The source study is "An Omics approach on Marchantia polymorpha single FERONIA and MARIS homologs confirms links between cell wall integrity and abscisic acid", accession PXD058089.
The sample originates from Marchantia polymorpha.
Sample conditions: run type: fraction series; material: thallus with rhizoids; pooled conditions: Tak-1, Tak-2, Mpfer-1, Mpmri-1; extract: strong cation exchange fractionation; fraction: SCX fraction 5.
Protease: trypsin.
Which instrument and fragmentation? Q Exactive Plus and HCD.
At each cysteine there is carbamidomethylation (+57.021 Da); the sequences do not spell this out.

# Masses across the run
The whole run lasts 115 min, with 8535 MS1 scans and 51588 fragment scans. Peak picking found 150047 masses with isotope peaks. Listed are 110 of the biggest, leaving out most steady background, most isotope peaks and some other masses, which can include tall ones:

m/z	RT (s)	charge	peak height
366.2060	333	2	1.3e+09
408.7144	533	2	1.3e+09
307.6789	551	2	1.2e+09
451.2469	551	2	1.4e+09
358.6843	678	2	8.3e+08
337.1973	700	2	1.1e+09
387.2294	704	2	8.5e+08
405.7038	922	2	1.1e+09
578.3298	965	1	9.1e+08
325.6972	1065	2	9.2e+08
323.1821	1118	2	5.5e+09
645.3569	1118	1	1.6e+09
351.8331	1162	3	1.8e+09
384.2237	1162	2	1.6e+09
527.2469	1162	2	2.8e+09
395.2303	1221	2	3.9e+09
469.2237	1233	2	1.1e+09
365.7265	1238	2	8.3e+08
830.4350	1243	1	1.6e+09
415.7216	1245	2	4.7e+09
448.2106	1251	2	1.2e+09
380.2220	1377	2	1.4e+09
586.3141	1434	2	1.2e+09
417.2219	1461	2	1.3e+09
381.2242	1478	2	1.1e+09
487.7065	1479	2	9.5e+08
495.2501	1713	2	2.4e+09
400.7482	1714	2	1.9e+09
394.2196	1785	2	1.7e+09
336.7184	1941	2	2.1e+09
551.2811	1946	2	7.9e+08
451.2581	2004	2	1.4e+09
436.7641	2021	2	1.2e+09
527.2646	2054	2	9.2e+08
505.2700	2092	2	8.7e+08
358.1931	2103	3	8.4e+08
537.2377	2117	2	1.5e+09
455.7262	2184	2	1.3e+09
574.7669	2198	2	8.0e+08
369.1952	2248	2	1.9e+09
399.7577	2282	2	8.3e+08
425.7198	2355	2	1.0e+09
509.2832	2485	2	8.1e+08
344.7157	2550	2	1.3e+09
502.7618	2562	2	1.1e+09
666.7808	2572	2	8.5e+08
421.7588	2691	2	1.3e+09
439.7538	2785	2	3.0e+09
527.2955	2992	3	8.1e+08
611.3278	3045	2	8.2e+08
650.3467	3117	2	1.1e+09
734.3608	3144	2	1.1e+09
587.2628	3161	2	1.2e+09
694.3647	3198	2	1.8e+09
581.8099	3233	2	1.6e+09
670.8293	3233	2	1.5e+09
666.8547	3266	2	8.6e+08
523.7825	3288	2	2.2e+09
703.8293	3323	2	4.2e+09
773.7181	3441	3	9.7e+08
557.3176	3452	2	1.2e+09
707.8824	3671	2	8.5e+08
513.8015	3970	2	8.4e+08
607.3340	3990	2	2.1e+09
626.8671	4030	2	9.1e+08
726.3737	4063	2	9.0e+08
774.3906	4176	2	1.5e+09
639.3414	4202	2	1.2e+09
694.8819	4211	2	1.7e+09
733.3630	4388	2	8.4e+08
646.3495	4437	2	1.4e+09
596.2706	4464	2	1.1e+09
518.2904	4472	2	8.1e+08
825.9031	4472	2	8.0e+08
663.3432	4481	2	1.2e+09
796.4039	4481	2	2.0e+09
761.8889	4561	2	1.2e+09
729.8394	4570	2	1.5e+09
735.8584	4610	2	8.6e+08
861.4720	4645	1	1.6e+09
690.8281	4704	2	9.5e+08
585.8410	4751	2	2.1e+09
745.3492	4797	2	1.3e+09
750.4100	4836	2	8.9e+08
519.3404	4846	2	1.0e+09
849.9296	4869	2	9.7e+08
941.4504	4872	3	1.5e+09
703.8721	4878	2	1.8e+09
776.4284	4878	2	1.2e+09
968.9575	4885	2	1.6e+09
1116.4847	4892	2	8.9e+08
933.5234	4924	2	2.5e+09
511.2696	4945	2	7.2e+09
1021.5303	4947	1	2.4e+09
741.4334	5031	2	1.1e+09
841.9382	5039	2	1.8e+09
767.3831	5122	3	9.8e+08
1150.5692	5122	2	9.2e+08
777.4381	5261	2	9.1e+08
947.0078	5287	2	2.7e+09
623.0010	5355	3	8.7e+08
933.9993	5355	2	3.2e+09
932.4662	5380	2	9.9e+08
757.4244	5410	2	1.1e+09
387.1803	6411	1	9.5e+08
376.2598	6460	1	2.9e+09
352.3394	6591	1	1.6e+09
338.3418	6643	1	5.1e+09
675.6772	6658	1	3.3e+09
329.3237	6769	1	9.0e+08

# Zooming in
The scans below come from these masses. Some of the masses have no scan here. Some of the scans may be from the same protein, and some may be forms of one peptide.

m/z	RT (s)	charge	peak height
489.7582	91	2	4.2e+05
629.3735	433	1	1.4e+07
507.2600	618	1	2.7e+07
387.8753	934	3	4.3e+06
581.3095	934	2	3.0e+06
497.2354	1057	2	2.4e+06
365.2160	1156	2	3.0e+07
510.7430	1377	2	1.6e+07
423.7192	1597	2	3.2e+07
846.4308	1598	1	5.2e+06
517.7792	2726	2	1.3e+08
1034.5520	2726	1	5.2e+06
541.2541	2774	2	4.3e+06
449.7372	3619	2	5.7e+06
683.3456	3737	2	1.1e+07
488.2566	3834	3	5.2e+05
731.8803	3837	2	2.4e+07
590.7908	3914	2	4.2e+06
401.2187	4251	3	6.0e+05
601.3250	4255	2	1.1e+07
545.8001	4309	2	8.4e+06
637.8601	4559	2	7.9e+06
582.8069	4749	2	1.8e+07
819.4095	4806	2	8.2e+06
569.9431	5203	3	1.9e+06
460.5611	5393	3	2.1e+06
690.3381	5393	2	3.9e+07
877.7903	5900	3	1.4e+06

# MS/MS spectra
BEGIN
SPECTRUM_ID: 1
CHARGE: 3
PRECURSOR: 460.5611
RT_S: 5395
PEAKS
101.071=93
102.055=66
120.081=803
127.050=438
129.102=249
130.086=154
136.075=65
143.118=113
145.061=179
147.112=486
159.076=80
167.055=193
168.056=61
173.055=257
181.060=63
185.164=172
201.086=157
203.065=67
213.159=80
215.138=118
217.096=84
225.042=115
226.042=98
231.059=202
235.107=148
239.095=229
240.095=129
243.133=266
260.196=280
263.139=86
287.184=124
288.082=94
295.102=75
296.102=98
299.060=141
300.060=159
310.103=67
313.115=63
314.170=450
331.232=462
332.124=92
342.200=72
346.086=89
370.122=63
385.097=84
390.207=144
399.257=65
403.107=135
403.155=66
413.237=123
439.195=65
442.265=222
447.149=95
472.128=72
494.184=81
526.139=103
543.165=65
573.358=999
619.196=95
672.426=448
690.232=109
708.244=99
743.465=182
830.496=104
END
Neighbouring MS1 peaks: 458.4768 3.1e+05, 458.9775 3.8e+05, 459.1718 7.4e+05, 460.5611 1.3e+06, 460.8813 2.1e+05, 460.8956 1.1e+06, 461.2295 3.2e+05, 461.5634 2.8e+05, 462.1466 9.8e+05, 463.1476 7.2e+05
Possible sequences:
1) GDDDFSAVIEALK (high, 99%)
Source protein: 6-phosphogluconate dehydrogenase NADP-binding domain-containing protein (AXG93_2338s1100, A0A176VJ23)
What each peak is: y5 (573.36), imm. F (120.08), y1 (147.11), y3 (331.23), internal IEA (314.17), y6 (672.43), y2 (260.20), internal IE (243.13), b2 (173.06), y1-18 (129.10), y4-18 (442.27), internal DD (231.06), y7 (743.47), a2 (145.06), internal VI-28 (185.16), internal EA (201.09), y1-17 (130.09), internal FS (235.11), b4 (403.11), y5^2+ (287.18), internal AVIE (413.24), internal IE-28 (215.14), b7-18 (690.23), y8 (830.50), b7 (708.24), b6-18 (619.20), b3 (288.08), internal DDD (346.09), internal FS-18 (217.10), b4-18 (385.10), internal SA (159.08), internal VI (213.16), internal VIE (342.20), internal DD-28 (203.07), imm. E (102.06)

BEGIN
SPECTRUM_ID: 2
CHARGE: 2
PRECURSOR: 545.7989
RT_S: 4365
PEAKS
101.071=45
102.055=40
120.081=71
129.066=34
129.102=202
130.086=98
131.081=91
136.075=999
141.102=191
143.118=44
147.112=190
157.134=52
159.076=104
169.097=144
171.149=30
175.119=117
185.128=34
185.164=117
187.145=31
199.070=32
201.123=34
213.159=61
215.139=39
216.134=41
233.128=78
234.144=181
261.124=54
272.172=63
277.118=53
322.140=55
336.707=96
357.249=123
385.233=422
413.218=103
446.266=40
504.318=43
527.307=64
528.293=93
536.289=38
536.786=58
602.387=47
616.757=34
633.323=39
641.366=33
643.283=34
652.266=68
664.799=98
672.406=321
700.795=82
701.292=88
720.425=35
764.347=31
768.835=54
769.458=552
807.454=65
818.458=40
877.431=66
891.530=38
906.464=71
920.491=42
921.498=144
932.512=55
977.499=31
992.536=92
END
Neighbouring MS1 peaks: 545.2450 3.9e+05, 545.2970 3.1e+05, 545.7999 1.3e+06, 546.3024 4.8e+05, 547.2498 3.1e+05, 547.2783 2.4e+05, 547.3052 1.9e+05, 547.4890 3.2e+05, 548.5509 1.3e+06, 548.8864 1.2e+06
Possible sequences:
1) SAYPPAFPLK (high, 99%)
Source protein: 6-phosphogluconate dehydrogenase NADP-binding domain-containing protein (AXG93_2338s1100, A0A176VJ23)
What each peak is: imm. Y (136.08), y7 (769.46), y7^2+ (385.23), y6 (672.41), y1-18 (129.10), internal PA-28 (141.10), y1 (147.11), internal PA (169.10), y3 (357.25), b2 (159.08), internal PPAF (413.22), y1-17 (130.09), y6^2+ (336.71), a2 (131.08), internal YP-28 (233.13), imm. F (120.08), b3 (322.14), internal YP (261.12), y4 (504.32)

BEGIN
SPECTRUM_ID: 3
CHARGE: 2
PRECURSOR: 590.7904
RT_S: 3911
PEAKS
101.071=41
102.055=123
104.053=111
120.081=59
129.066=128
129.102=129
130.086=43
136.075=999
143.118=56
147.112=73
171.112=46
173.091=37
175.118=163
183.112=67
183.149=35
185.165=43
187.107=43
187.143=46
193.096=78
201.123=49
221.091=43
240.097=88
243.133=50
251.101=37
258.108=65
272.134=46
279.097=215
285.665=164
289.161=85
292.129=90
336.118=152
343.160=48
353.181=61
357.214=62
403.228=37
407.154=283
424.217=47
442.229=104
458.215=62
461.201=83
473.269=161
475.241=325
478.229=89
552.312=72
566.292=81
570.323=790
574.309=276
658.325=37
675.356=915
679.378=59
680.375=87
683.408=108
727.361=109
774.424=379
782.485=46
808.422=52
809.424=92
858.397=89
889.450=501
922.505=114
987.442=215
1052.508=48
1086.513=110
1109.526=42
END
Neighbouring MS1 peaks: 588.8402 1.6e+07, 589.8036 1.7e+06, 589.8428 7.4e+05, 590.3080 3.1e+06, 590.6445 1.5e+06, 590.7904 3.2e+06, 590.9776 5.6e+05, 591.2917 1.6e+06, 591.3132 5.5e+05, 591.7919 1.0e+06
Possible sequences:
1) AGYDVTVWNR (high, 99%)
Source protein: 6-phosphogluconate dehydrogenase NADP-binding domain-containing protein (AXG93_2338s1100, A0A176VJ23)
What each peak is: imm. Y (136.08), y5 (675.36), y7 (889.45), y6 (774.42), y3 (475.24), b4 (407.15), y4 (574.31), internal YD (279.10), y1 (175.12), internal GYD (336.12), b2 (129.07), b3 (292.13), y2 (289.16), internal GY-28 (193.10), internal VT-18 (183.11), y3-17 (458.22), internal VT (201.12), y8 (1052.51), y2-17 (272.13), internal GY (221.09), y9 (1109.53), a2 (101.07), internal YD-28 (251.10), y5-17 (658.33)

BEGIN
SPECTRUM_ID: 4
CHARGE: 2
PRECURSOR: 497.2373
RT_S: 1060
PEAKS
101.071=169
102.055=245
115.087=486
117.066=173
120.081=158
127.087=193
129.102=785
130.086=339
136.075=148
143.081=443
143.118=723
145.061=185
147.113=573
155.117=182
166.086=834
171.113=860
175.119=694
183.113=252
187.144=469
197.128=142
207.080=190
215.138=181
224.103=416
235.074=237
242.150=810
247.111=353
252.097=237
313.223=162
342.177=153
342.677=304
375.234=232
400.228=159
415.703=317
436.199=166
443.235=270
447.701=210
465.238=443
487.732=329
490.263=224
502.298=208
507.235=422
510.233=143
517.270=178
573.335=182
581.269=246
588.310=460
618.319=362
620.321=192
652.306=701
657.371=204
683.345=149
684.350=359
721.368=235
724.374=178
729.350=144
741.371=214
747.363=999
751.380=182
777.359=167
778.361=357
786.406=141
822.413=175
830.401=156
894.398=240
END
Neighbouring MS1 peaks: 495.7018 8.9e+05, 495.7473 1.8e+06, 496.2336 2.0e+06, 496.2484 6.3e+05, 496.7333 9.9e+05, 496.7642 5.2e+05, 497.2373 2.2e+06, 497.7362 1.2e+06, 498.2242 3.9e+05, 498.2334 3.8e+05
Possible sequences:
1) VM(ox)EQDSLR (high, 99%)
Source protein: Urease accessory protein G (MARPO_0128s0016, A0A2R6W8L0)
What each peak is: y6 (747.36), y1 (175.12), parent-64^2+ (465.24), y5 (618.32), b2 (247.11), y7-64^2+ (415.70), b2-64 (183.11), imm. E (102.06), y7 (894.40), y3 (375.23), y4 (490.26), y7^2+ (447.70), imm. Q (101.07), y7-64 (830.40), y6-18 (729.35)

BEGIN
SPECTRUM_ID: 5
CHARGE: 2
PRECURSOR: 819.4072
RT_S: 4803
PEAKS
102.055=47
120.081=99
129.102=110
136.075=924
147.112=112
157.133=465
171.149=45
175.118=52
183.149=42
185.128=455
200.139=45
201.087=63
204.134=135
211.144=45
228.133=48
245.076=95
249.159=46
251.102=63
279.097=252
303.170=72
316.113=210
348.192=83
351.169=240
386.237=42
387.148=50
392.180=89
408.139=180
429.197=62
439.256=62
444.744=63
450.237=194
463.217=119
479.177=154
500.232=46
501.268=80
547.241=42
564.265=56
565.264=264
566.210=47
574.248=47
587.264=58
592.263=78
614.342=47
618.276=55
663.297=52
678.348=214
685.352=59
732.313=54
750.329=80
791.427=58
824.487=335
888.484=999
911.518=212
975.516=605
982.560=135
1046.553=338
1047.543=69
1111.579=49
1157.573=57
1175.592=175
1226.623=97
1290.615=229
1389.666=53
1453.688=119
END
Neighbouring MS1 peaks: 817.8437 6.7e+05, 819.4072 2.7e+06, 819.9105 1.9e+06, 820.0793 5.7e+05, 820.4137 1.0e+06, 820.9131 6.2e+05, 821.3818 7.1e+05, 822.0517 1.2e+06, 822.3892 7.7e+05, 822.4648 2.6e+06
Possible sequences:
1) ALYDEASPILDVM(ox)GK (high, 99%)
Source protein: 6-phosphogluconate dehydrogenase NADP-binding domain-containing protein (AXG93_2338s1100, A0A176VJ23)
What each peak is: y8 (888.48), imm. Y (136.08), y9 (975.52), a2 (157.13), b2 (185.13), y10 (1046.55), y8-64 (824.49), y5 (565.26), internal YD (279.10), y3 (351.17), y12 (1290.62), y6 (678.35), y9-64 (911.52), internal DEA (316.11), y4 (450.24), internal YDE (408.14), y11 (1175.59), internal YDEA (479.18), y10-64 (982.56), y2 (204.13), b4 (463.22), y13 (1453.69), y1 (147.11), y1-18 (129.10), y12-64 (1226.62), internal DE (245.08), internal LYD (392.18), b3 (348.19), b7 (750.33), y5-64 (501.27), b5 (592.26), internal YD-28 (251.10), internal EA (201.09), y8^2+ (444.74), internal PILD (439.26), internal PILDVM(ox) (685.35), y7 (791.43), a5 (564.27), b7-18 (732.31), b6 (663.30), imm. E (102.06), b5-18 (574.25), internal PI (211.14), y4-64 (386.24), internal PI-28 (183.15)

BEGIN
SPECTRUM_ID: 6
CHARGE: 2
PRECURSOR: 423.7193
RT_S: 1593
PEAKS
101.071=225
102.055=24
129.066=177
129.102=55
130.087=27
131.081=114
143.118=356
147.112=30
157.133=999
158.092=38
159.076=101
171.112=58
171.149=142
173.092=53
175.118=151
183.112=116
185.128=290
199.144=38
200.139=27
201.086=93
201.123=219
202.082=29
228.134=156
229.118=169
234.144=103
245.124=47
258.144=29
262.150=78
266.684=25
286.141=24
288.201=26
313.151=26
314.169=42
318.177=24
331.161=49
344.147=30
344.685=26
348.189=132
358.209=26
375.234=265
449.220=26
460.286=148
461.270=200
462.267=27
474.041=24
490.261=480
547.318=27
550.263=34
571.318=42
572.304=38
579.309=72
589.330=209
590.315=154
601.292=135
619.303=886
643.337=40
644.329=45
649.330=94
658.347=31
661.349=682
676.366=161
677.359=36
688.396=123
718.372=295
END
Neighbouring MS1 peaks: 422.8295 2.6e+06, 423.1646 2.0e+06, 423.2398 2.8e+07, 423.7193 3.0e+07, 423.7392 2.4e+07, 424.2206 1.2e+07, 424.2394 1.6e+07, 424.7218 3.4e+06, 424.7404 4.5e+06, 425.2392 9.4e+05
Possible sequences:
1) GAVEDLSR (high, 99%)
Source protein: Nudix hydrolase domain-containing protein (AXG93_441s1110, A0A176W2U2)
What each peak is: y5 (619.30), y4 (490.26), y6 (718.37), y3 (375.23), a2 (101.07), b2 (129.07), b3 (228.13), y1 (175.12), y5-18 (601.29), y2 (262.15), y2-17 (245.12), y1-17 (158.09), internal VED (344.15), a3 (200.14), y3-17 (358.21), imm. E (102.06)
Probable co-eluting peptide: VVVTMNGK/2 at m/z 424.24, with y1 (147.11), b2 (199.14), y3 (318.18), y4 (449.22), y5 (550.26), y6 (649.33)

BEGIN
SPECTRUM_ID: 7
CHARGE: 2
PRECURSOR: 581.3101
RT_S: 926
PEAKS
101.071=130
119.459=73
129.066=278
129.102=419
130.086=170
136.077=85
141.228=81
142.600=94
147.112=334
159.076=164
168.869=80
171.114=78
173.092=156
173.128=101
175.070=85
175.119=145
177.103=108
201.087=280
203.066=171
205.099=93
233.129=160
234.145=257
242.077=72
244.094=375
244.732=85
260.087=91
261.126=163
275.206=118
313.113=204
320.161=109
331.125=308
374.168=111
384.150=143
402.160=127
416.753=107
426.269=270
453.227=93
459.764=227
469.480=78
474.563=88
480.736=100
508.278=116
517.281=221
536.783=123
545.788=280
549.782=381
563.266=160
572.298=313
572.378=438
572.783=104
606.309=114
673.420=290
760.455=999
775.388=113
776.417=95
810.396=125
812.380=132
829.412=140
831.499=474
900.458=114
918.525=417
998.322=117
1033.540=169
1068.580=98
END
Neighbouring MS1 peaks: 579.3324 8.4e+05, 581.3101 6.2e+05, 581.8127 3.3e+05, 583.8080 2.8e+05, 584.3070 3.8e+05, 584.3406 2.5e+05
Possible sequences:
1) AGDSASTPSLKK (high, 99%)
Source protein: Nudix hydrolase domain-containing protein (AXG93_441s1110, A0A176W2U2)
What each peak is: y7 (760.46), y8 (831.50), y5 (572.38), y1-18 (129.10), y9 (918.53), b3 (244.09), y1 (147.11), parent-18^2+ (572.30), b4 (331.13), y6 (673.42), y11^2+ (545.79), b2 (129.07), internal PSLK (426.27), y9^2+ (459.76), y10^2+ (517.28), b4-18 (313.11), internal DS (203.07), y1-17 (130.09), y10 (1033.54), internal SA (159.08), b5-18 (384.15), a2 (101.07), b5 (402.16), y11-18^2+ (536.78), y2 (275.21), y10-18^2+ (508.28), a5 (374.17), internal GDS (260.09), internal DS-28 (175.07), internal GDS-18 (242.08)

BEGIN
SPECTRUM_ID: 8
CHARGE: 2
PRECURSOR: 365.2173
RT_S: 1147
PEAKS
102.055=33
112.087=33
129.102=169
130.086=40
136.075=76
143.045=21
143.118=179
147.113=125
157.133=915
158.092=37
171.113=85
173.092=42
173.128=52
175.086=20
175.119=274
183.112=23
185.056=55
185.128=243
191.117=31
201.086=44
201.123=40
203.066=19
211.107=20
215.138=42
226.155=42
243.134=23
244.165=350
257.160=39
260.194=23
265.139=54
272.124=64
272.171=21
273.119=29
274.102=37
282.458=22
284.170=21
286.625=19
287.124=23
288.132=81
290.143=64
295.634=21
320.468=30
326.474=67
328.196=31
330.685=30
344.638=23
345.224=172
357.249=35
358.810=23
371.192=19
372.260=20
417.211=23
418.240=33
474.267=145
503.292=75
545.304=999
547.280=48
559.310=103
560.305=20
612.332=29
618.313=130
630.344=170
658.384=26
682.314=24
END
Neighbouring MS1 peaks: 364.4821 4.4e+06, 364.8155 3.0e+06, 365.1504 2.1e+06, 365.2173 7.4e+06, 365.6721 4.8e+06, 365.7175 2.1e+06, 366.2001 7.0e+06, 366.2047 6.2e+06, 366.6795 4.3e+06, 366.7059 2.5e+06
Possible sequences:
1) AIAEAVR (high, 98%)
Source protein: 6-phosphogluconate dehydrogenase NADP-binding domain-containing protein (AXG93_2338s1100, A0A176VJ23)
What each peak is: y5 (545.30), a2 (157.13), y1 (175.12), b2 (185.13), internal AV-28 (143.12), y3 (345.22), y4 (474.27), internal AV (171.11), internal AEA (272.12), internal AE (201.09), internal AE-28 (173.09), y2-17 (257.16), y1-17 (158.09), imm. R-17 (112.09), imm. E (102.06), y3-17 (328.20), y6 (658.38), internal AEAV (371.19)

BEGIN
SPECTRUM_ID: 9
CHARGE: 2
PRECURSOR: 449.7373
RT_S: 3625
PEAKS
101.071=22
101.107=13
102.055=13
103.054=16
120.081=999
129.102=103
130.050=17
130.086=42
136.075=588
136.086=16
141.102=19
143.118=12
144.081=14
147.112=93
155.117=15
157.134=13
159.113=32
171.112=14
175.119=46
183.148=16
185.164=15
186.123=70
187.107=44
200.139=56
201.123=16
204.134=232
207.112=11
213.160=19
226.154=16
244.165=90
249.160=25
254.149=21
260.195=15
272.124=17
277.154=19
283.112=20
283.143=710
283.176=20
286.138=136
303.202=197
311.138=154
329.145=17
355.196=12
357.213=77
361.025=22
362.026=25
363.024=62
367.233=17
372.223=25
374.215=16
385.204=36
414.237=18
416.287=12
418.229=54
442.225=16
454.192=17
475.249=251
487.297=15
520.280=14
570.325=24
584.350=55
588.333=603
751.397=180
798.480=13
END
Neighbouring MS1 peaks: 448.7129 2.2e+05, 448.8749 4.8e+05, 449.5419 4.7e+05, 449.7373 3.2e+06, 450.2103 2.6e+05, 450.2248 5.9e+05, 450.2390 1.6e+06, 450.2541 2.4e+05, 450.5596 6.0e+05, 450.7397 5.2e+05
Possible sequences:
1) FYLGDVGK (high, 99%)
Source protein: 6-phosphogluconate dehydrogenase NADP-binding domain-containing protein (AXG93_2338s1100, A0A176VJ23)
What each peak is: imm. F (120.08), a2 (283.14), y6 (588.33), imm. Y (136.08), y5 (475.25), y2 (204.13), y3 (303.20), y7 (751.40), b2 (311.14), internal LGD (286.14), y1-18 (129.10), y1 (147.11), y2-18 (186.12), y4 (418.23), y2-17 (187.11), y1-17 (130.09), internal LGDV (385.20), internal YL-28 (249.16), y6-18 (570.33), internal YL (277.15), internal GDV (272.12), internal GDVG (329.15), internal LG (171.11), imm. K (101.11), internal LG-28 (143.12)

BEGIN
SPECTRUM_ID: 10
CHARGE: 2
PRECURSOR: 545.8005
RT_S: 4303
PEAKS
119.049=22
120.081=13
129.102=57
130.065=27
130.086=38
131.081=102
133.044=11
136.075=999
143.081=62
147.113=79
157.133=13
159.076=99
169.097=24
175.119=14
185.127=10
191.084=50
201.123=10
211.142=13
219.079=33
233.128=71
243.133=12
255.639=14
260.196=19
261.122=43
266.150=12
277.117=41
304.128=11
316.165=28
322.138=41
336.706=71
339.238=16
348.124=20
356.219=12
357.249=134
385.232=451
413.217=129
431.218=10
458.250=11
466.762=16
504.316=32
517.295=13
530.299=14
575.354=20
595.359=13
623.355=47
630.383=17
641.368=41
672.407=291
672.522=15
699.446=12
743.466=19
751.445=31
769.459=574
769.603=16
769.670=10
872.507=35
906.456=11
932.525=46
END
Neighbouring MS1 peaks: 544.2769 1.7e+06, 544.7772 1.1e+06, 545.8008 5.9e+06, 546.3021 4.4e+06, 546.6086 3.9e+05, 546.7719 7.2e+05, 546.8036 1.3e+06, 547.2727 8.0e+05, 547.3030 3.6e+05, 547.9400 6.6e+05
The same precursor as scan 2. Shared peaks include scan 2's b3, y1, y3, y4, y6, y6^2+, y7 and y7^2+.
Possible sequences:
1) SAYPPAFPLK (high, 99%)
Source protein: 6-phosphogluconate dehydrogenase NADP-binding domain-containing protein (AXG93_2338s1100, A0A176VJ23)
What each peak is: imm. Y (136.08), y7 (769.46), y7^2+ (385.23), y6 (672.41), y3 (357.25), internal PPAF (413.22), a2 (131.08), b2 (159.08), y1 (147.11), y6^2+ (336.71), internal YP-28 (233.13), y1-18 (129.10), internal PPAFPL (623.36), y8 (932.53), internal YP (261.12), b3 (322.14), y1-17 (130.09), y4 (504.32), internal PAF (316.17), internal PA (169.10), y5 (575.35), y2 (260.20), y3-18 (339.24), y8^2+ (466.76), imm. F (120.08), internal PL (211.14), internal PPA (266.15), b3-18 (304.13), y8-17^2+ (458.25)

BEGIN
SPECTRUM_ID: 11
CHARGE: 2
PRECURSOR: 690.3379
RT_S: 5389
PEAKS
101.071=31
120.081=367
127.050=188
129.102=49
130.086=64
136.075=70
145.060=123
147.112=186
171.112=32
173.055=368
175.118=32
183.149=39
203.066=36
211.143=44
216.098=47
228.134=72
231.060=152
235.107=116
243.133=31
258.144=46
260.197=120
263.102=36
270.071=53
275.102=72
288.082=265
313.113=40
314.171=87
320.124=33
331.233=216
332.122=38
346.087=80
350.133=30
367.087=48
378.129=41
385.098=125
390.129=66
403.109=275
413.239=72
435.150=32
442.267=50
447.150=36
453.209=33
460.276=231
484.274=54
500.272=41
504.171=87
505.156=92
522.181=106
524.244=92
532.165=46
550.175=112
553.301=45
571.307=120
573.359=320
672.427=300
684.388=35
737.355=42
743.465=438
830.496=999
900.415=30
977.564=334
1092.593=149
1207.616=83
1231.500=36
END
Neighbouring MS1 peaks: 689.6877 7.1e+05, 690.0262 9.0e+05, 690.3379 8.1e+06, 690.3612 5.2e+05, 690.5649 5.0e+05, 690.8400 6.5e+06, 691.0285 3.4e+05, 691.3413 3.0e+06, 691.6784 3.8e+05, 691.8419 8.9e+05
The same neutral mass as scan 1, at another charge and at about the same time. Recurring here: scan 1's b4, y1, y2, y3, y5, y6, y7 and y8.
Possible sequences:
1) GDDDFSAVIEALK (high, 99%)
Source protein: 6-phosphogluconate dehydrogenase NADP-binding domain-containing protein (AXG93_2338s1100, A0A176VJ23)
What each peak is: y8 (830.50), y7 (743.47), b2 (173.06), imm. F (120.08), y9 (977.56), y5 (573.36), y6 (672.43), b4 (403.11), b3 (288.08), y4 (460.28), y3 (331.23), y1 (147.11), internal DD (231.06), y10 (1092.59), b4-18 (385.10), a2 (145.06), y2 (260.20), internal FS (235.11), b5 (550.18), a5 (522.18), internal IEA (314.17), y11 (1207.62), internal DDD (346.09), internal AVIE (413.24), y1-17 (130.09), b3-18 (270.07), y4-18 (442.27), y1-18 (129.10), b5-18 (532.17), internal SAV (258.14), internal DDF (378.13), internal DFS-18 (332.12), internal DD-28 (203.07), internal DF (263.10), internal AV (171.11), internal IE (243.13), internal DFS (350.13)

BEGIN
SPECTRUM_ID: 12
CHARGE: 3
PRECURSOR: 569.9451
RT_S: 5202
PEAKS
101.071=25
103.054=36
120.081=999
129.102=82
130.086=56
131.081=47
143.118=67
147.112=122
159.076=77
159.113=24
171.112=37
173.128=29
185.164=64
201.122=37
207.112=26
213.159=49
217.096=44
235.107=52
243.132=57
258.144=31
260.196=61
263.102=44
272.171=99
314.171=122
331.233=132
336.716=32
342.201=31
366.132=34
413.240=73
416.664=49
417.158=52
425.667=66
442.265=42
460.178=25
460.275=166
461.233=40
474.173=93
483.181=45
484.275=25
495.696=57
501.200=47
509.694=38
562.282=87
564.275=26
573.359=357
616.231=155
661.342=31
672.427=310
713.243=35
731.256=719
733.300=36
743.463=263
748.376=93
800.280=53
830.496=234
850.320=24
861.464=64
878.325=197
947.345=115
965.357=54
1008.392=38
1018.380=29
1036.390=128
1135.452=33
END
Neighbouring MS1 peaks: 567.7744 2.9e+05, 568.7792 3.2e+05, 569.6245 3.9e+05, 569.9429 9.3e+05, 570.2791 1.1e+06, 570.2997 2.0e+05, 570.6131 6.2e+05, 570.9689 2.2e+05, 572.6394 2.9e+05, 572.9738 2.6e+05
Compared with scan 1, the neutral mass is about 328.15 Da heavier. Shared peaks include scan 1's y1, y2, y3, y5, y6, y7 and y8. Shifted by that mass: that scan's b2 to 501.20 (b5 here), b3 to 616.23 (b6 here), b4 to 731.26 (b7 here), b7 to 1036.39 (b10 here).
Possible sequences:
1) DGRGDDDFSAVIEALK (high, 99%)
Source protein: 6-phosphogluconate dehydrogenase NADP-binding domain-containing protein (AXG93_2338s1100, A0A176VJ23)
What each peak is: imm. F (120.08), b7 (731.26), y5 (573.36), y6 (672.43), y7 (743.46), y8 (830.50), b8 (878.33), y4 (460.28), b6 (616.23), y3 (331.23), b10 (1036.39), y1 (147.11), internal IEA (314.17), b9-18 (947.35), b9-18^2+ (474.17), y1-18 (129.10), internal SA (159.08), internal AVIE (413.24), internal AV-28 (143.12), internal VI-28 (185.16), y2 (260.20), internal IE (243.13), y1-17 (130.09), b9 (965.36), internal FS (235.11), internal VI (213.16), internal SA-28 (131.08), b5 (501.20), b9^2+ (483.18), internal DF (263.10), internal FS-18 (217.10), y4-18 (442.27), b10-18^2+ (509.69), a10 (1008.39), internal AV (171.11), b7-18 (713.24), b7^2+ (366.13), b11 (1135.45), y6^2+ (336.72), internal SAV (258.14), internal VIE (342.20), b10-18 (1018.38), internal FS-28 (207.11)

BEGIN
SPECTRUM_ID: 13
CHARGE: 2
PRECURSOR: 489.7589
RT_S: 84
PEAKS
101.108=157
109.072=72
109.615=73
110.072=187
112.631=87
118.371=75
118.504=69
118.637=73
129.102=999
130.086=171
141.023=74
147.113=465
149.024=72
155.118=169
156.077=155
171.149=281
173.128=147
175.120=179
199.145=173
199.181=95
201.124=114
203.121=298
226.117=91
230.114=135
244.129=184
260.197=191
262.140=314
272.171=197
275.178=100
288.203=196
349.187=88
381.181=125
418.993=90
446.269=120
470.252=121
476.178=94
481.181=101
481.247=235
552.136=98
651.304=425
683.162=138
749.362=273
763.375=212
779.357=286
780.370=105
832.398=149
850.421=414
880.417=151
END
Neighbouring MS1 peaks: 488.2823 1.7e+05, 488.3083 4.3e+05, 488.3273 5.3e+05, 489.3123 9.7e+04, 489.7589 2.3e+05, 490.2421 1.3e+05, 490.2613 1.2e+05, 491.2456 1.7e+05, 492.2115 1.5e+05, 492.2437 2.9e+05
Possible sequences:
1) KSTASEIDK (fairly high, 95%)
Source protein: Nudix hydrolase domain-containing protein (AXG93_441s1110, A0A176W2U2)
What each peak is: y1-18 (129.10), y1 (147.11), y8 (850.42), y2 (262.14), parent-17^2+ (481.25), y7 (763.38), y2-18 (244.13), y1-17 (130.09), a1 (101.11), b8 (832.40)

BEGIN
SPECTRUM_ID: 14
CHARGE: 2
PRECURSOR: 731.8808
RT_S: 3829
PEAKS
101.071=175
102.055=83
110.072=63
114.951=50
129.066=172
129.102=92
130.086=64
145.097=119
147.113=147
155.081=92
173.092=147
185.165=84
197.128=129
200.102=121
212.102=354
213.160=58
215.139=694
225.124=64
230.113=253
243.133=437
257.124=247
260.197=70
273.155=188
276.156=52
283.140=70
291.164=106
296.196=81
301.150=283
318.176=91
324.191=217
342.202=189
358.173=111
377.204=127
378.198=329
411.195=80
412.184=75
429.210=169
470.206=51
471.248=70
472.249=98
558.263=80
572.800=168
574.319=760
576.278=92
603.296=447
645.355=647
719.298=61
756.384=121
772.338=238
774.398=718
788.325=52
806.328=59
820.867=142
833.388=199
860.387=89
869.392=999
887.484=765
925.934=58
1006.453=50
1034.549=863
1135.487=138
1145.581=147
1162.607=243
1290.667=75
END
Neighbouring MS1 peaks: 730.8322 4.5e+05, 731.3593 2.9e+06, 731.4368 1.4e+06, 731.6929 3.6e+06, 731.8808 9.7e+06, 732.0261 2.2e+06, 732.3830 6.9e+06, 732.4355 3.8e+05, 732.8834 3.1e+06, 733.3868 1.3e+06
Possible sequences:
1) ATGAQFLEAPVSGSK (high, 99%)
Source protein: 6-phosphogluconate dehydrogenase NADP-binding domain-containing protein (AXG93_2338s1100, A0A176VJ23)
What each peak is: y10 (1034.55), y9 (887.48), y6 (574.32), y8 (774.40), y7 (645.36), b3-18 (212.10), y4 (378.20), b4 (301.15), b3 (230.11), internal GAQ (257.12), y11 (1162.61), y3-18 (273.16), imm. Q (101.07), internal GA (129.07), b5 (429.21), y11-18^2+ (572.80), y11-17 (1145.58), b2 (173.09), y1 (147.11), internal PV (197.13), y8-18 (756.38), internal AQ (200.10), a2 (145.10), internal TGAQ (358.17), y3 (291.16), b6 (576.28), b2-18 (155.08), y1-18 (129.10), imm. E (102.06), b5-18 (411.20), b6-18 (558.26), y13 (1290.67), b5-17 (412.18), b4-18 (283.14), y1-17 (130.09)
Probable co-eluting peptide: EIVLPPHEEESVTEPETEK/3 at m/z 731.36, with b2 (243.13), y2 (276.16), b3 (342.20), y3 (377.20), y5 (603.30), y7 (833.39)

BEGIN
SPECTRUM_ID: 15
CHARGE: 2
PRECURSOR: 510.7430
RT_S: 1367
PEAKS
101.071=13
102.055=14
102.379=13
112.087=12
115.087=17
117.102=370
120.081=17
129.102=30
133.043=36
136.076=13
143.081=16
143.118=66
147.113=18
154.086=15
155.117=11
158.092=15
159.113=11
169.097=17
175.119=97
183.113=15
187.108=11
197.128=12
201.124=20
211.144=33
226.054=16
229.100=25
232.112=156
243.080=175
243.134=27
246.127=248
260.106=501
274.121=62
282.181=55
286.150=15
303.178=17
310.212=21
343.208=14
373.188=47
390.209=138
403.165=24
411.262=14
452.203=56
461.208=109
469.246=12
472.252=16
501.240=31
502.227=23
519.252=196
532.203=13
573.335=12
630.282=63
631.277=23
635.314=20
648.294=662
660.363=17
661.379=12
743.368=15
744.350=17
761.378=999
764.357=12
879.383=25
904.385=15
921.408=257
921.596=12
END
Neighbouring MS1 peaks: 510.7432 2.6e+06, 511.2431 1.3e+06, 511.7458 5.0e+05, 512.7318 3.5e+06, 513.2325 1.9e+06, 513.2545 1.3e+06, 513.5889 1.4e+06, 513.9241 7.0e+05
Possible sequences:
1) VCIEESQR (high, 99%)
Source protein: Nudix hydrolase domain-containing protein (AXG93_441s1110, A0A176W2U2)
What each peak is: y6 (761.38), y5 (648.29), b2 (260.11), y7 (921.41), internal CI-28 (246.13), y4 (519.25), a2 (232.11), y3 (390.21), y7^2+ (461.21), y1 (175.12), y5-18 (630.28), internal CI (274.12), y7-18^2+ (452.20), b3 (373.19), imm. C(cam) (133.04), y4-18 (501.24), internal IE (243.13), internal CIE (403.17), b5 (631.28), y6-17 (744.35), y2 (303.18), y1-17 (158.09), y7-17 (904.39), y2-17 (286.15), y6-18 (743.37), imm. E (102.06), imm. Q (101.07), internal CIEE (532.20), imm. R-17 (112.09)

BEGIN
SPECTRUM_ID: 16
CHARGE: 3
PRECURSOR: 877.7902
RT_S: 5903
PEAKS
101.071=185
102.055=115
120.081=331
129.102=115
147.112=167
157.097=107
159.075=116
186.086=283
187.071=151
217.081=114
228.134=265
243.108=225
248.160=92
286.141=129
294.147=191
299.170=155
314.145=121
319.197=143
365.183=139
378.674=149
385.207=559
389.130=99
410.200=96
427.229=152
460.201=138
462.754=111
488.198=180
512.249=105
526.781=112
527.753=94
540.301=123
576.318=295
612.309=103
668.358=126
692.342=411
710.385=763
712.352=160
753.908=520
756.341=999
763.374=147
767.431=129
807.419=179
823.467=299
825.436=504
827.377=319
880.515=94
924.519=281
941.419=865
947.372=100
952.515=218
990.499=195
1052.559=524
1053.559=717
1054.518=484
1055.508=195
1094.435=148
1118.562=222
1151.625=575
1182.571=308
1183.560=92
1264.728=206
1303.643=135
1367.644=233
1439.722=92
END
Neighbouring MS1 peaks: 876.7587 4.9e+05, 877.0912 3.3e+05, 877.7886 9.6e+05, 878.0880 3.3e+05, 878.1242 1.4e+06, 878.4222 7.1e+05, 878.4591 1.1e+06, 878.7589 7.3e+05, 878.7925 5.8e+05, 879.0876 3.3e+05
Possible sequences:
1) VGLDPETIVQVIGQGAINAPM(ox)FAM(ox)K (high, 99%)
Source protein: 6-phosphogluconate dehydrogenase NADP-binding domain-containing protein (AXG93_2338s1100, A0A176VJ23)
What each peak is: y6 (756.34), y8 (941.42), b11 (1151.63), b4 (385.21), b10 (1052.56), b8 (825.44), y9 (1054.52), y6-64 (692.34), imm. F (120.08), y7 (827.38), y11 (1182.57), internal GQ (186.09), internal VQ (228.13), y13 (1367.64), internal GQG (243.11), y11-64 (1118.56), b12 (1264.73), y9-64 (990.50), y2 (294.15), imm. Q (101.07), b8-18 (807.42), y1 (147.11), b7 (712.35), internal IGQ (299.17), y6^2+ (378.67), y7-64 (763.37), y3 (365.18), y13-64 (1303.64), internal GLD (286.14), internal PETIVQ (668.36), internal PETIV (540.30), internal GQGA (314.15), a2 (129.10), imm. E (102.06), b2 (157.10), y4 (512.25), y9^2+ (527.75)
Probable co-eluting peptide: GESDVVECAFVASEVTELPFFATK/3 at m/z 878.09, with b2 (187.07), y2 (248.16), y3 (319.20), b4 (389.13), b5 (488.20), y6 (710.39), y7 (823.47), b9 (947.37), y8 (952.52), y9 (1053.56)

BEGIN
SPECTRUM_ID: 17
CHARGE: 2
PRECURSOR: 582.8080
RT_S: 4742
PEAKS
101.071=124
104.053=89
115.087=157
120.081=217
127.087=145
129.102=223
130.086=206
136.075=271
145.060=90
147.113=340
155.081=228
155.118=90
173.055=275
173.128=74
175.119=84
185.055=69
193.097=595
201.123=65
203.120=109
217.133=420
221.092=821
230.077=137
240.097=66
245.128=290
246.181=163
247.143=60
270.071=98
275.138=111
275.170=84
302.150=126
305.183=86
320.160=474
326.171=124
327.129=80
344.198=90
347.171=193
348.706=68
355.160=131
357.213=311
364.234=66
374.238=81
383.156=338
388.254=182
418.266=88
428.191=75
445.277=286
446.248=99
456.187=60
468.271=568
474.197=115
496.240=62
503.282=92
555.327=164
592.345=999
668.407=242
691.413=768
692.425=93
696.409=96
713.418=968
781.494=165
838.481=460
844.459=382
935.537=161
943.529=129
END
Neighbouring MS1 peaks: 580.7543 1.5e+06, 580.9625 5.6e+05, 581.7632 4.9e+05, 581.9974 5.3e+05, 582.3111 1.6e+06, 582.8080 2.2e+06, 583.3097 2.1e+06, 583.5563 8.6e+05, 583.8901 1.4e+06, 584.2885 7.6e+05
Possible sequences:
1) DGGPFVFAQVK (high, 99%)
Source protein: Urease accessory protein G (MARPO_0128s0016, A0A2R6W8L0)
What each peak is: y5 (592.35), y6 (691.41), y8^2+ (468.27), y7 (838.48), y1 (147.11), y3-17 (357.21), y4 (445.28), b2 (173.06), y1-18 (129.10), imm. F (120.08), y1-17 (130.09), internal FAQ (347.17), y2 (246.18), y8 (935.54), b3 (230.08), internal GPF (302.15), imm. Q (101.07), b5 (474.20), internal PFV (344.20), a2 (145.06), y3 (374.24), b4 (327.13), b5-18 (456.19)

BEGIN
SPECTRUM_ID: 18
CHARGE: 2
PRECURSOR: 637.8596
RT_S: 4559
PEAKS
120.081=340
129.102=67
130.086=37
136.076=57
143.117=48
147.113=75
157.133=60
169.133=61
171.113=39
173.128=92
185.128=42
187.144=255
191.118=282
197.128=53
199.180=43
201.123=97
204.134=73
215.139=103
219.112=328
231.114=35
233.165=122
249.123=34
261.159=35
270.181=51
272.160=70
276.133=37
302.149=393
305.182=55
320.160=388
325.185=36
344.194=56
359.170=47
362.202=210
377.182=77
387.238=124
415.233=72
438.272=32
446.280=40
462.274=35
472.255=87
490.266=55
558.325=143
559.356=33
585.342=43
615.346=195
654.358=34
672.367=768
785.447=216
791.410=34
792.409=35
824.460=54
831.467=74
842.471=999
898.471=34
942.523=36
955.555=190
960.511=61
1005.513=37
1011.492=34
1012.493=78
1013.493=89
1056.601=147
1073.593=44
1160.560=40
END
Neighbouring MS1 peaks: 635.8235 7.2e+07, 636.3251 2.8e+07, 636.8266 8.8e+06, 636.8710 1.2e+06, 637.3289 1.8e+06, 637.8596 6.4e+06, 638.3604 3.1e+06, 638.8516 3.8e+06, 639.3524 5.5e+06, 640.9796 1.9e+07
Possible sequences:
1) AFTIGIGGPVGTGK (high, 99%)
Source protein: Urease accessory protein G (MARPO_0128s0016, A0A2R6W8L0)
What each peak is: y10 (842.47), y8 (672.37), b3-18 (302.15), b3 (320.16), imm. F (120.08), b2 (219.11), a2 (191.12), internal TI-28 (187.14), y9 (785.45), y4 (362.20), y7 (615.35), y11 (955.56), y12 (1056.60), y6 (558.33), internal TI (215.14), b5-18 (472.26), y1 (147.11), y2 (204.13), b4-18 (415.23), internal TIG (272.16), y1-18 (129.10), internal PV-28 (169.13), y4-18 (344.19), b5 (490.27), y3 (305.18), y10-18 (824.46), internal PV (197.13), internal IG-28 (143.12), b6-18 (585.34), internal IG (171.11), y1-17 (130.09), internal IGGP (325.19), a5 (462.27), internal FT-18 (231.11), internal FT (249.12), y8-18 (654.36)

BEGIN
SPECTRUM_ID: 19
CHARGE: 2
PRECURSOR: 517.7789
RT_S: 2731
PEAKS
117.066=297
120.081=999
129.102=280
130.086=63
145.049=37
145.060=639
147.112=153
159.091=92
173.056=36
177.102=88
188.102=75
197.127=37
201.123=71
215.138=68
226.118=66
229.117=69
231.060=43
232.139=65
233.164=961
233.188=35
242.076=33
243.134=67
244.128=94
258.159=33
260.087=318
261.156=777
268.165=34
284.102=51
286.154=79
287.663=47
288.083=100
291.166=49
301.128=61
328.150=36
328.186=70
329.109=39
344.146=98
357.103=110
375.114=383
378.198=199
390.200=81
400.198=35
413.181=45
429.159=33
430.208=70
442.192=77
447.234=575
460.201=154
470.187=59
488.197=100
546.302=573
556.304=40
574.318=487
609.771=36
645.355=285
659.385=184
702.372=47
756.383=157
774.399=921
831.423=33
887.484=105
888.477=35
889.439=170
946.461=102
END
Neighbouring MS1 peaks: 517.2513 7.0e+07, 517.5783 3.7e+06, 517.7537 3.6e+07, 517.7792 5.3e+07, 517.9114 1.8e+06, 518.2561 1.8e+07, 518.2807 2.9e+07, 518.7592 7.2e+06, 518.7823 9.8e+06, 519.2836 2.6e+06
Relative to scan 14, the neutral mass is about 428.20 Da lighter. The peaks in common include scan 14's y1, y3, y4, y6, y7, y8 and y9.
Possible sequences:
1) FLEAPVSGSK (high, 99%)
Source protein: 6-phosphogluconate dehydrogenase NADP-binding domain-containing protein (AXG93_2338s1100, A0A176VJ23)
What each peak is: imm. F (120.08), a2 (233.16), y8 (774.40), b2 (261.16), y6 (574.32), y7 (645.36), y1-18 (129.10), y4 (378.20), y8-18 (756.38), y1 (147.11), y9 (887.48), internal VSG (244.13), b3 (390.20), internal LE-28 (215.14), internal LE (243.13), internal VSG-18 (226.12), y1-17 (130.09), y3 (291.17), y6^2+ (287.66), y6-18 (556.30), internal PV (197.13), internal APV (268.17)
Probable co-eluting peptide: SGDDIVWNK/2 at m/z 517.25, with b2 (145.06), b3 (260.09), b4 (375.11), y3 (447.23), b5 (488.20), y4 (546.30), y5 (659.39), y7 (889.44), y8 (946.46)

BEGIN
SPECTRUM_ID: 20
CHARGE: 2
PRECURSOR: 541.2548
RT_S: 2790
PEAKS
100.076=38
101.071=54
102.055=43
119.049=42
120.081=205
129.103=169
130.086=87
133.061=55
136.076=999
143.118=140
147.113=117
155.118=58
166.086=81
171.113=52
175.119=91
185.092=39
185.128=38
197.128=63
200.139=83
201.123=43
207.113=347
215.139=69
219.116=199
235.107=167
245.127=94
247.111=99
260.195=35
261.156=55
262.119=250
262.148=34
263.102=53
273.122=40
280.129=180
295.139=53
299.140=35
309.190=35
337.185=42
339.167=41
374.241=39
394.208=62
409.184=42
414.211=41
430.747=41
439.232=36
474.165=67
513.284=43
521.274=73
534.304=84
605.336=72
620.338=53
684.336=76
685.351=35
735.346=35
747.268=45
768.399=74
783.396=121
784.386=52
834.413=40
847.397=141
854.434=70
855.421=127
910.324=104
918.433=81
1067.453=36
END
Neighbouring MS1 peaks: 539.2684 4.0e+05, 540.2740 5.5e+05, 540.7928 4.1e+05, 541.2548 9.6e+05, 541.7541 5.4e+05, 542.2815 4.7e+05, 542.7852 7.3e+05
Possible sequences:
1) YAYYM(ox)INK (high, 99%)
Source protein: Nudix hydrolase domain-containing protein (AXG93_441s1110, A0A176W2U2)
What each peak is: imm. Y (136.08), a2 (207.11), y1-18 (129.10), b2 (235.11), y6 (847.40), y1 (147.11), y1-17 (130.09), y7 (918.43), y5 (684.34), y4 (521.27), y7-64 (854.43), y2 (261.16), y5-64 (620.34), y3 (374.24)

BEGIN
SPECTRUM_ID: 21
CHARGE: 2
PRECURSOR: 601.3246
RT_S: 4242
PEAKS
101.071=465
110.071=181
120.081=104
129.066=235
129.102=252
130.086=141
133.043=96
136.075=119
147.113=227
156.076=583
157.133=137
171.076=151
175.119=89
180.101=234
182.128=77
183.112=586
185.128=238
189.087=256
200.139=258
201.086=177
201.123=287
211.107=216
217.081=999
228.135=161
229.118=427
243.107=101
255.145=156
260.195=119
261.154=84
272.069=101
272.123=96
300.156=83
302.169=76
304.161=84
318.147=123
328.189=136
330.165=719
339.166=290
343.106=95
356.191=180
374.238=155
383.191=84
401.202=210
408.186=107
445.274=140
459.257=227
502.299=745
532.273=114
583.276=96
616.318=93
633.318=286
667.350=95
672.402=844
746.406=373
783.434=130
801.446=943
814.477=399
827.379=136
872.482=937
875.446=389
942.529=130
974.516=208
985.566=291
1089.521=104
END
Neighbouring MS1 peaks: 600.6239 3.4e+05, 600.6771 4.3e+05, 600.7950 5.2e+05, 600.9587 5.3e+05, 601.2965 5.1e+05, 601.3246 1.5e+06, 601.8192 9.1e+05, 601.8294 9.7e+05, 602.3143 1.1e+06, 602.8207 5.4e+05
Possible sequences:
1) TDLAEAVGANLK (high, 99%)
Source protein: Urease accessory protein G (MARPO_0128s0016, A0A2R6W8L0)
What each peak is: b2 (217.08), y8 (801.45), y9 (872.48), y7 (672.40), y5 (502.30), b3 (330.17), internal GA-28 (101.07), y10 (985.57), internal NL-28 (200.14), a2 (189.09), y1-18 (129.10), internal LA (185.13), internal GA (129.07), y1 (147.11), b4 (401.20), internal GANL (356.19), internal AE (201.09), internal NL (228.14), y3 (374.24), y1-17 (130.09), y4 (445.27), internal LA-28 (157.13), y7-17^2+ (328.19), y8-18 (783.43), y2 (260.20), internal GAN (243.11), internal AEA (272.12), b6-18 (583.28), b4-18 (383.19), internal DLA (300.16), a3 (302.17)
Probable co-eluting peptide: LDVELTVEER/2 at m/z 601.81, with y1 (175.12), b2 (229.12), y2 (304.16), y4 (532.27), y5 (633.32), y6 (746.41), y7 (875.45), y8 (974.52)

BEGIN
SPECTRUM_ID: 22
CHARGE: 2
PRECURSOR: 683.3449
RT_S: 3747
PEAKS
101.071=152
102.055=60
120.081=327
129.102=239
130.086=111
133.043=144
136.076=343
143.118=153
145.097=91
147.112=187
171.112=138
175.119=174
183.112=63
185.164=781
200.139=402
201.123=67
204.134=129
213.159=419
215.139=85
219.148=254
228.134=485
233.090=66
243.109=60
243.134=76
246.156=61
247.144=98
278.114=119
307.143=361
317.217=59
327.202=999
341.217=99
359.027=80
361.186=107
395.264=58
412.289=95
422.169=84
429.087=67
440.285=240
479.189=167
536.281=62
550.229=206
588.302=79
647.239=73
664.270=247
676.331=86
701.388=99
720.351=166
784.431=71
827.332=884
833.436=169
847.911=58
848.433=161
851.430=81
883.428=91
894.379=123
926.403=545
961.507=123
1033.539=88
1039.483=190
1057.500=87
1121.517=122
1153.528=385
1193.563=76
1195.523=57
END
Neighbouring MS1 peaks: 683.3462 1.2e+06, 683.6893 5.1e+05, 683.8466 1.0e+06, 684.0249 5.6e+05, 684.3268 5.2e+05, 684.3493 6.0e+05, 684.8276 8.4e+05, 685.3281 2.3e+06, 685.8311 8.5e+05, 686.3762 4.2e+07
Possible sequences:
1) VINLVYNAGDCK (high, 99%)
Source protein: Nudix hydrolase domain-containing protein (AXG93_441s1110, A0A176W2U2)
What each peak is: b3 (327.20), y7 (827.33), a2 (185.16), y8 (926.40), internal IN (228.13), b2 (213.16), internal IN-28 (200.14), y10 (1153.53), y2 (307.14), imm. Y (136.08), y6 (664.27), b4 (440.29), y1-18 (129.10), y5 (550.23), y9 (1039.48), y1 (147.11), y4 (479.19), imm. C(cam) (133.04), internal YN (278.11), y1-17 (130.09), internal INL (341.22), a4 (412.29), y3 (422.17), y6-17 (647.24), internal NAG (243.11)

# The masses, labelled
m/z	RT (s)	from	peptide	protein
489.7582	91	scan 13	KSTASEIDK	Nudix hydrolase domain-containing protein (A0A176W2U2)
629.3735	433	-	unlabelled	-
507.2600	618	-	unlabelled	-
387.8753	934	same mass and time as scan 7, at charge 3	AGDSASTPSLKK	Nudix hydrolase domain-containing protein (A0A176W2U2)
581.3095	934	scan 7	AGDSASTPSLKK	Nudix hydrolase domain-containing protein (A0A176W2U2)
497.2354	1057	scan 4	VM(ox)EQDSLR	Urease accessory protein G (A0A2R6W8L0)
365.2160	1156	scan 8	AIAEAVR	6-phosphogluconate dehydrogenase NADP-binding domain-containing protein (A0A176VJ23)
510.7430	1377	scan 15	VCIEESQR	Nudix hydrolase domain-containing protein (A0A176W2U2)
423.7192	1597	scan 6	GAVEDLSR	Nudix hydrolase domain-containing protein (A0A176W2U2)
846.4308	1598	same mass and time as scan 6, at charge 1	GAVEDLSR	Nudix hydrolase domain-containing protein (A0A176W2U2)
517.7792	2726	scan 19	FLEAPVSGSK	6-phosphogluconate dehydrogenase NADP-binding domain-containing protein (A0A176VJ23)
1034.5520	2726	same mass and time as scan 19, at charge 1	FLEAPVSGSK	6-phosphogluconate dehydrogenase NADP-binding domain-containing protein (A0A176VJ23)
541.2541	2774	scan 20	YAYYM(ox)INK	Nudix hydrolase domain-containing protein (A0A176W2U2)
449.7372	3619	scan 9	FYLGDVGK	6-phosphogluconate dehydrogenase NADP-binding domain-containing protein (A0A176VJ23)
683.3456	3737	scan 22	VINLVYNAGDCK	Nudix hydrolase domain-containing protein (A0A176W2U2)
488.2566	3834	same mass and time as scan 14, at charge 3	ATGAQFLEAPVSGSK	6-phosphogluconate dehydrogenase NADP-binding domain-containing protein (A0A176VJ23)
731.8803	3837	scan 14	ATGAQFLEAPVSGSK	6-phosphogluconate dehydrogenase NADP-binding domain-containing protein (A0A176VJ23)
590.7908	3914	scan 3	AGYDVTVWNR	6-phosphogluconate dehydrogenase NADP-binding domain-containing protein (A0A176VJ23)
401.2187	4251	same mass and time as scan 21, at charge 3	TDLAEAVGANLK	Urease accessory protein G (A0A2R6W8L0)
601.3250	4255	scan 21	TDLAEAVGANLK	Urease accessory protein G (A0A2R6W8L0)
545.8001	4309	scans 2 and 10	SAYPPAFPLK	6-phosphogluconate dehydrogenase NADP-binding domain-containing protein (A0A176VJ23)
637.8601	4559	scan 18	AFTIGIGGPVGTGK	Urease accessory protein G (A0A2R6W8L0)
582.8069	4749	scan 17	DGGPFVFAQVK	Urease accessory protein G (A0A2R6W8L0)
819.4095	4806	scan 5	ALYDEASPILDVM(ox)GK	6-phosphogluconate dehydrogenase NADP-binding domain-containing protein (A0A176VJ23)
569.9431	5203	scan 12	DGRGDDDFSAVIEALK	6-phosphogluconate dehydrogenase NADP-binding domain-containing protein (A0A176VJ23)
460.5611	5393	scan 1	GDDDFSAVIEALK	6-phosphogluconate dehydrogenase NADP-binding domain-containing protein (A0A176VJ23)
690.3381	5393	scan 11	GDDDFSAVIEALK	6-phosphogluconate dehydrogenase NADP-binding domain-containing protein (A0A176VJ23)
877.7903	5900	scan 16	VGLDPETIVQVIGQGAINAPM(ox)FAM(ox)K	6-phosphogluconate dehydrogenase NADP-binding domain-containing protein (A0A176VJ23)

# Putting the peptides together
- Scans 1, 2, 3, 5, 8, 9, 10, 11, 12, 14, 16 and 19: 10 peptides of 6-phosphogluconate dehydrogenase NADP-binding domain-containing protein (AXG93_2338s1100, A0A176VJ23). These scans cover residues 107-116, 188-209, 226-240, 243-250, 279-303, 310-319 and 355-370 of its 370 residues.
- Scans 4, 17, 18 and 21: 4 peptides of Urease accessory protein G (MARPO_0128s0016, A0A2R6W8L0). These scans cover residues 85-98, 230-249 and 252-262 of its 287 residues.
- Scans 6, 7, 13, 15, 20 and 22: 6 peptides of Nudix hydrolase domain-containing protein (AXG93_441s1110, A0A176W2U2). These scans cover residues 255-263, 266-273, 390-401, 508-519, 563-570 and 700-707 of its 771 residues.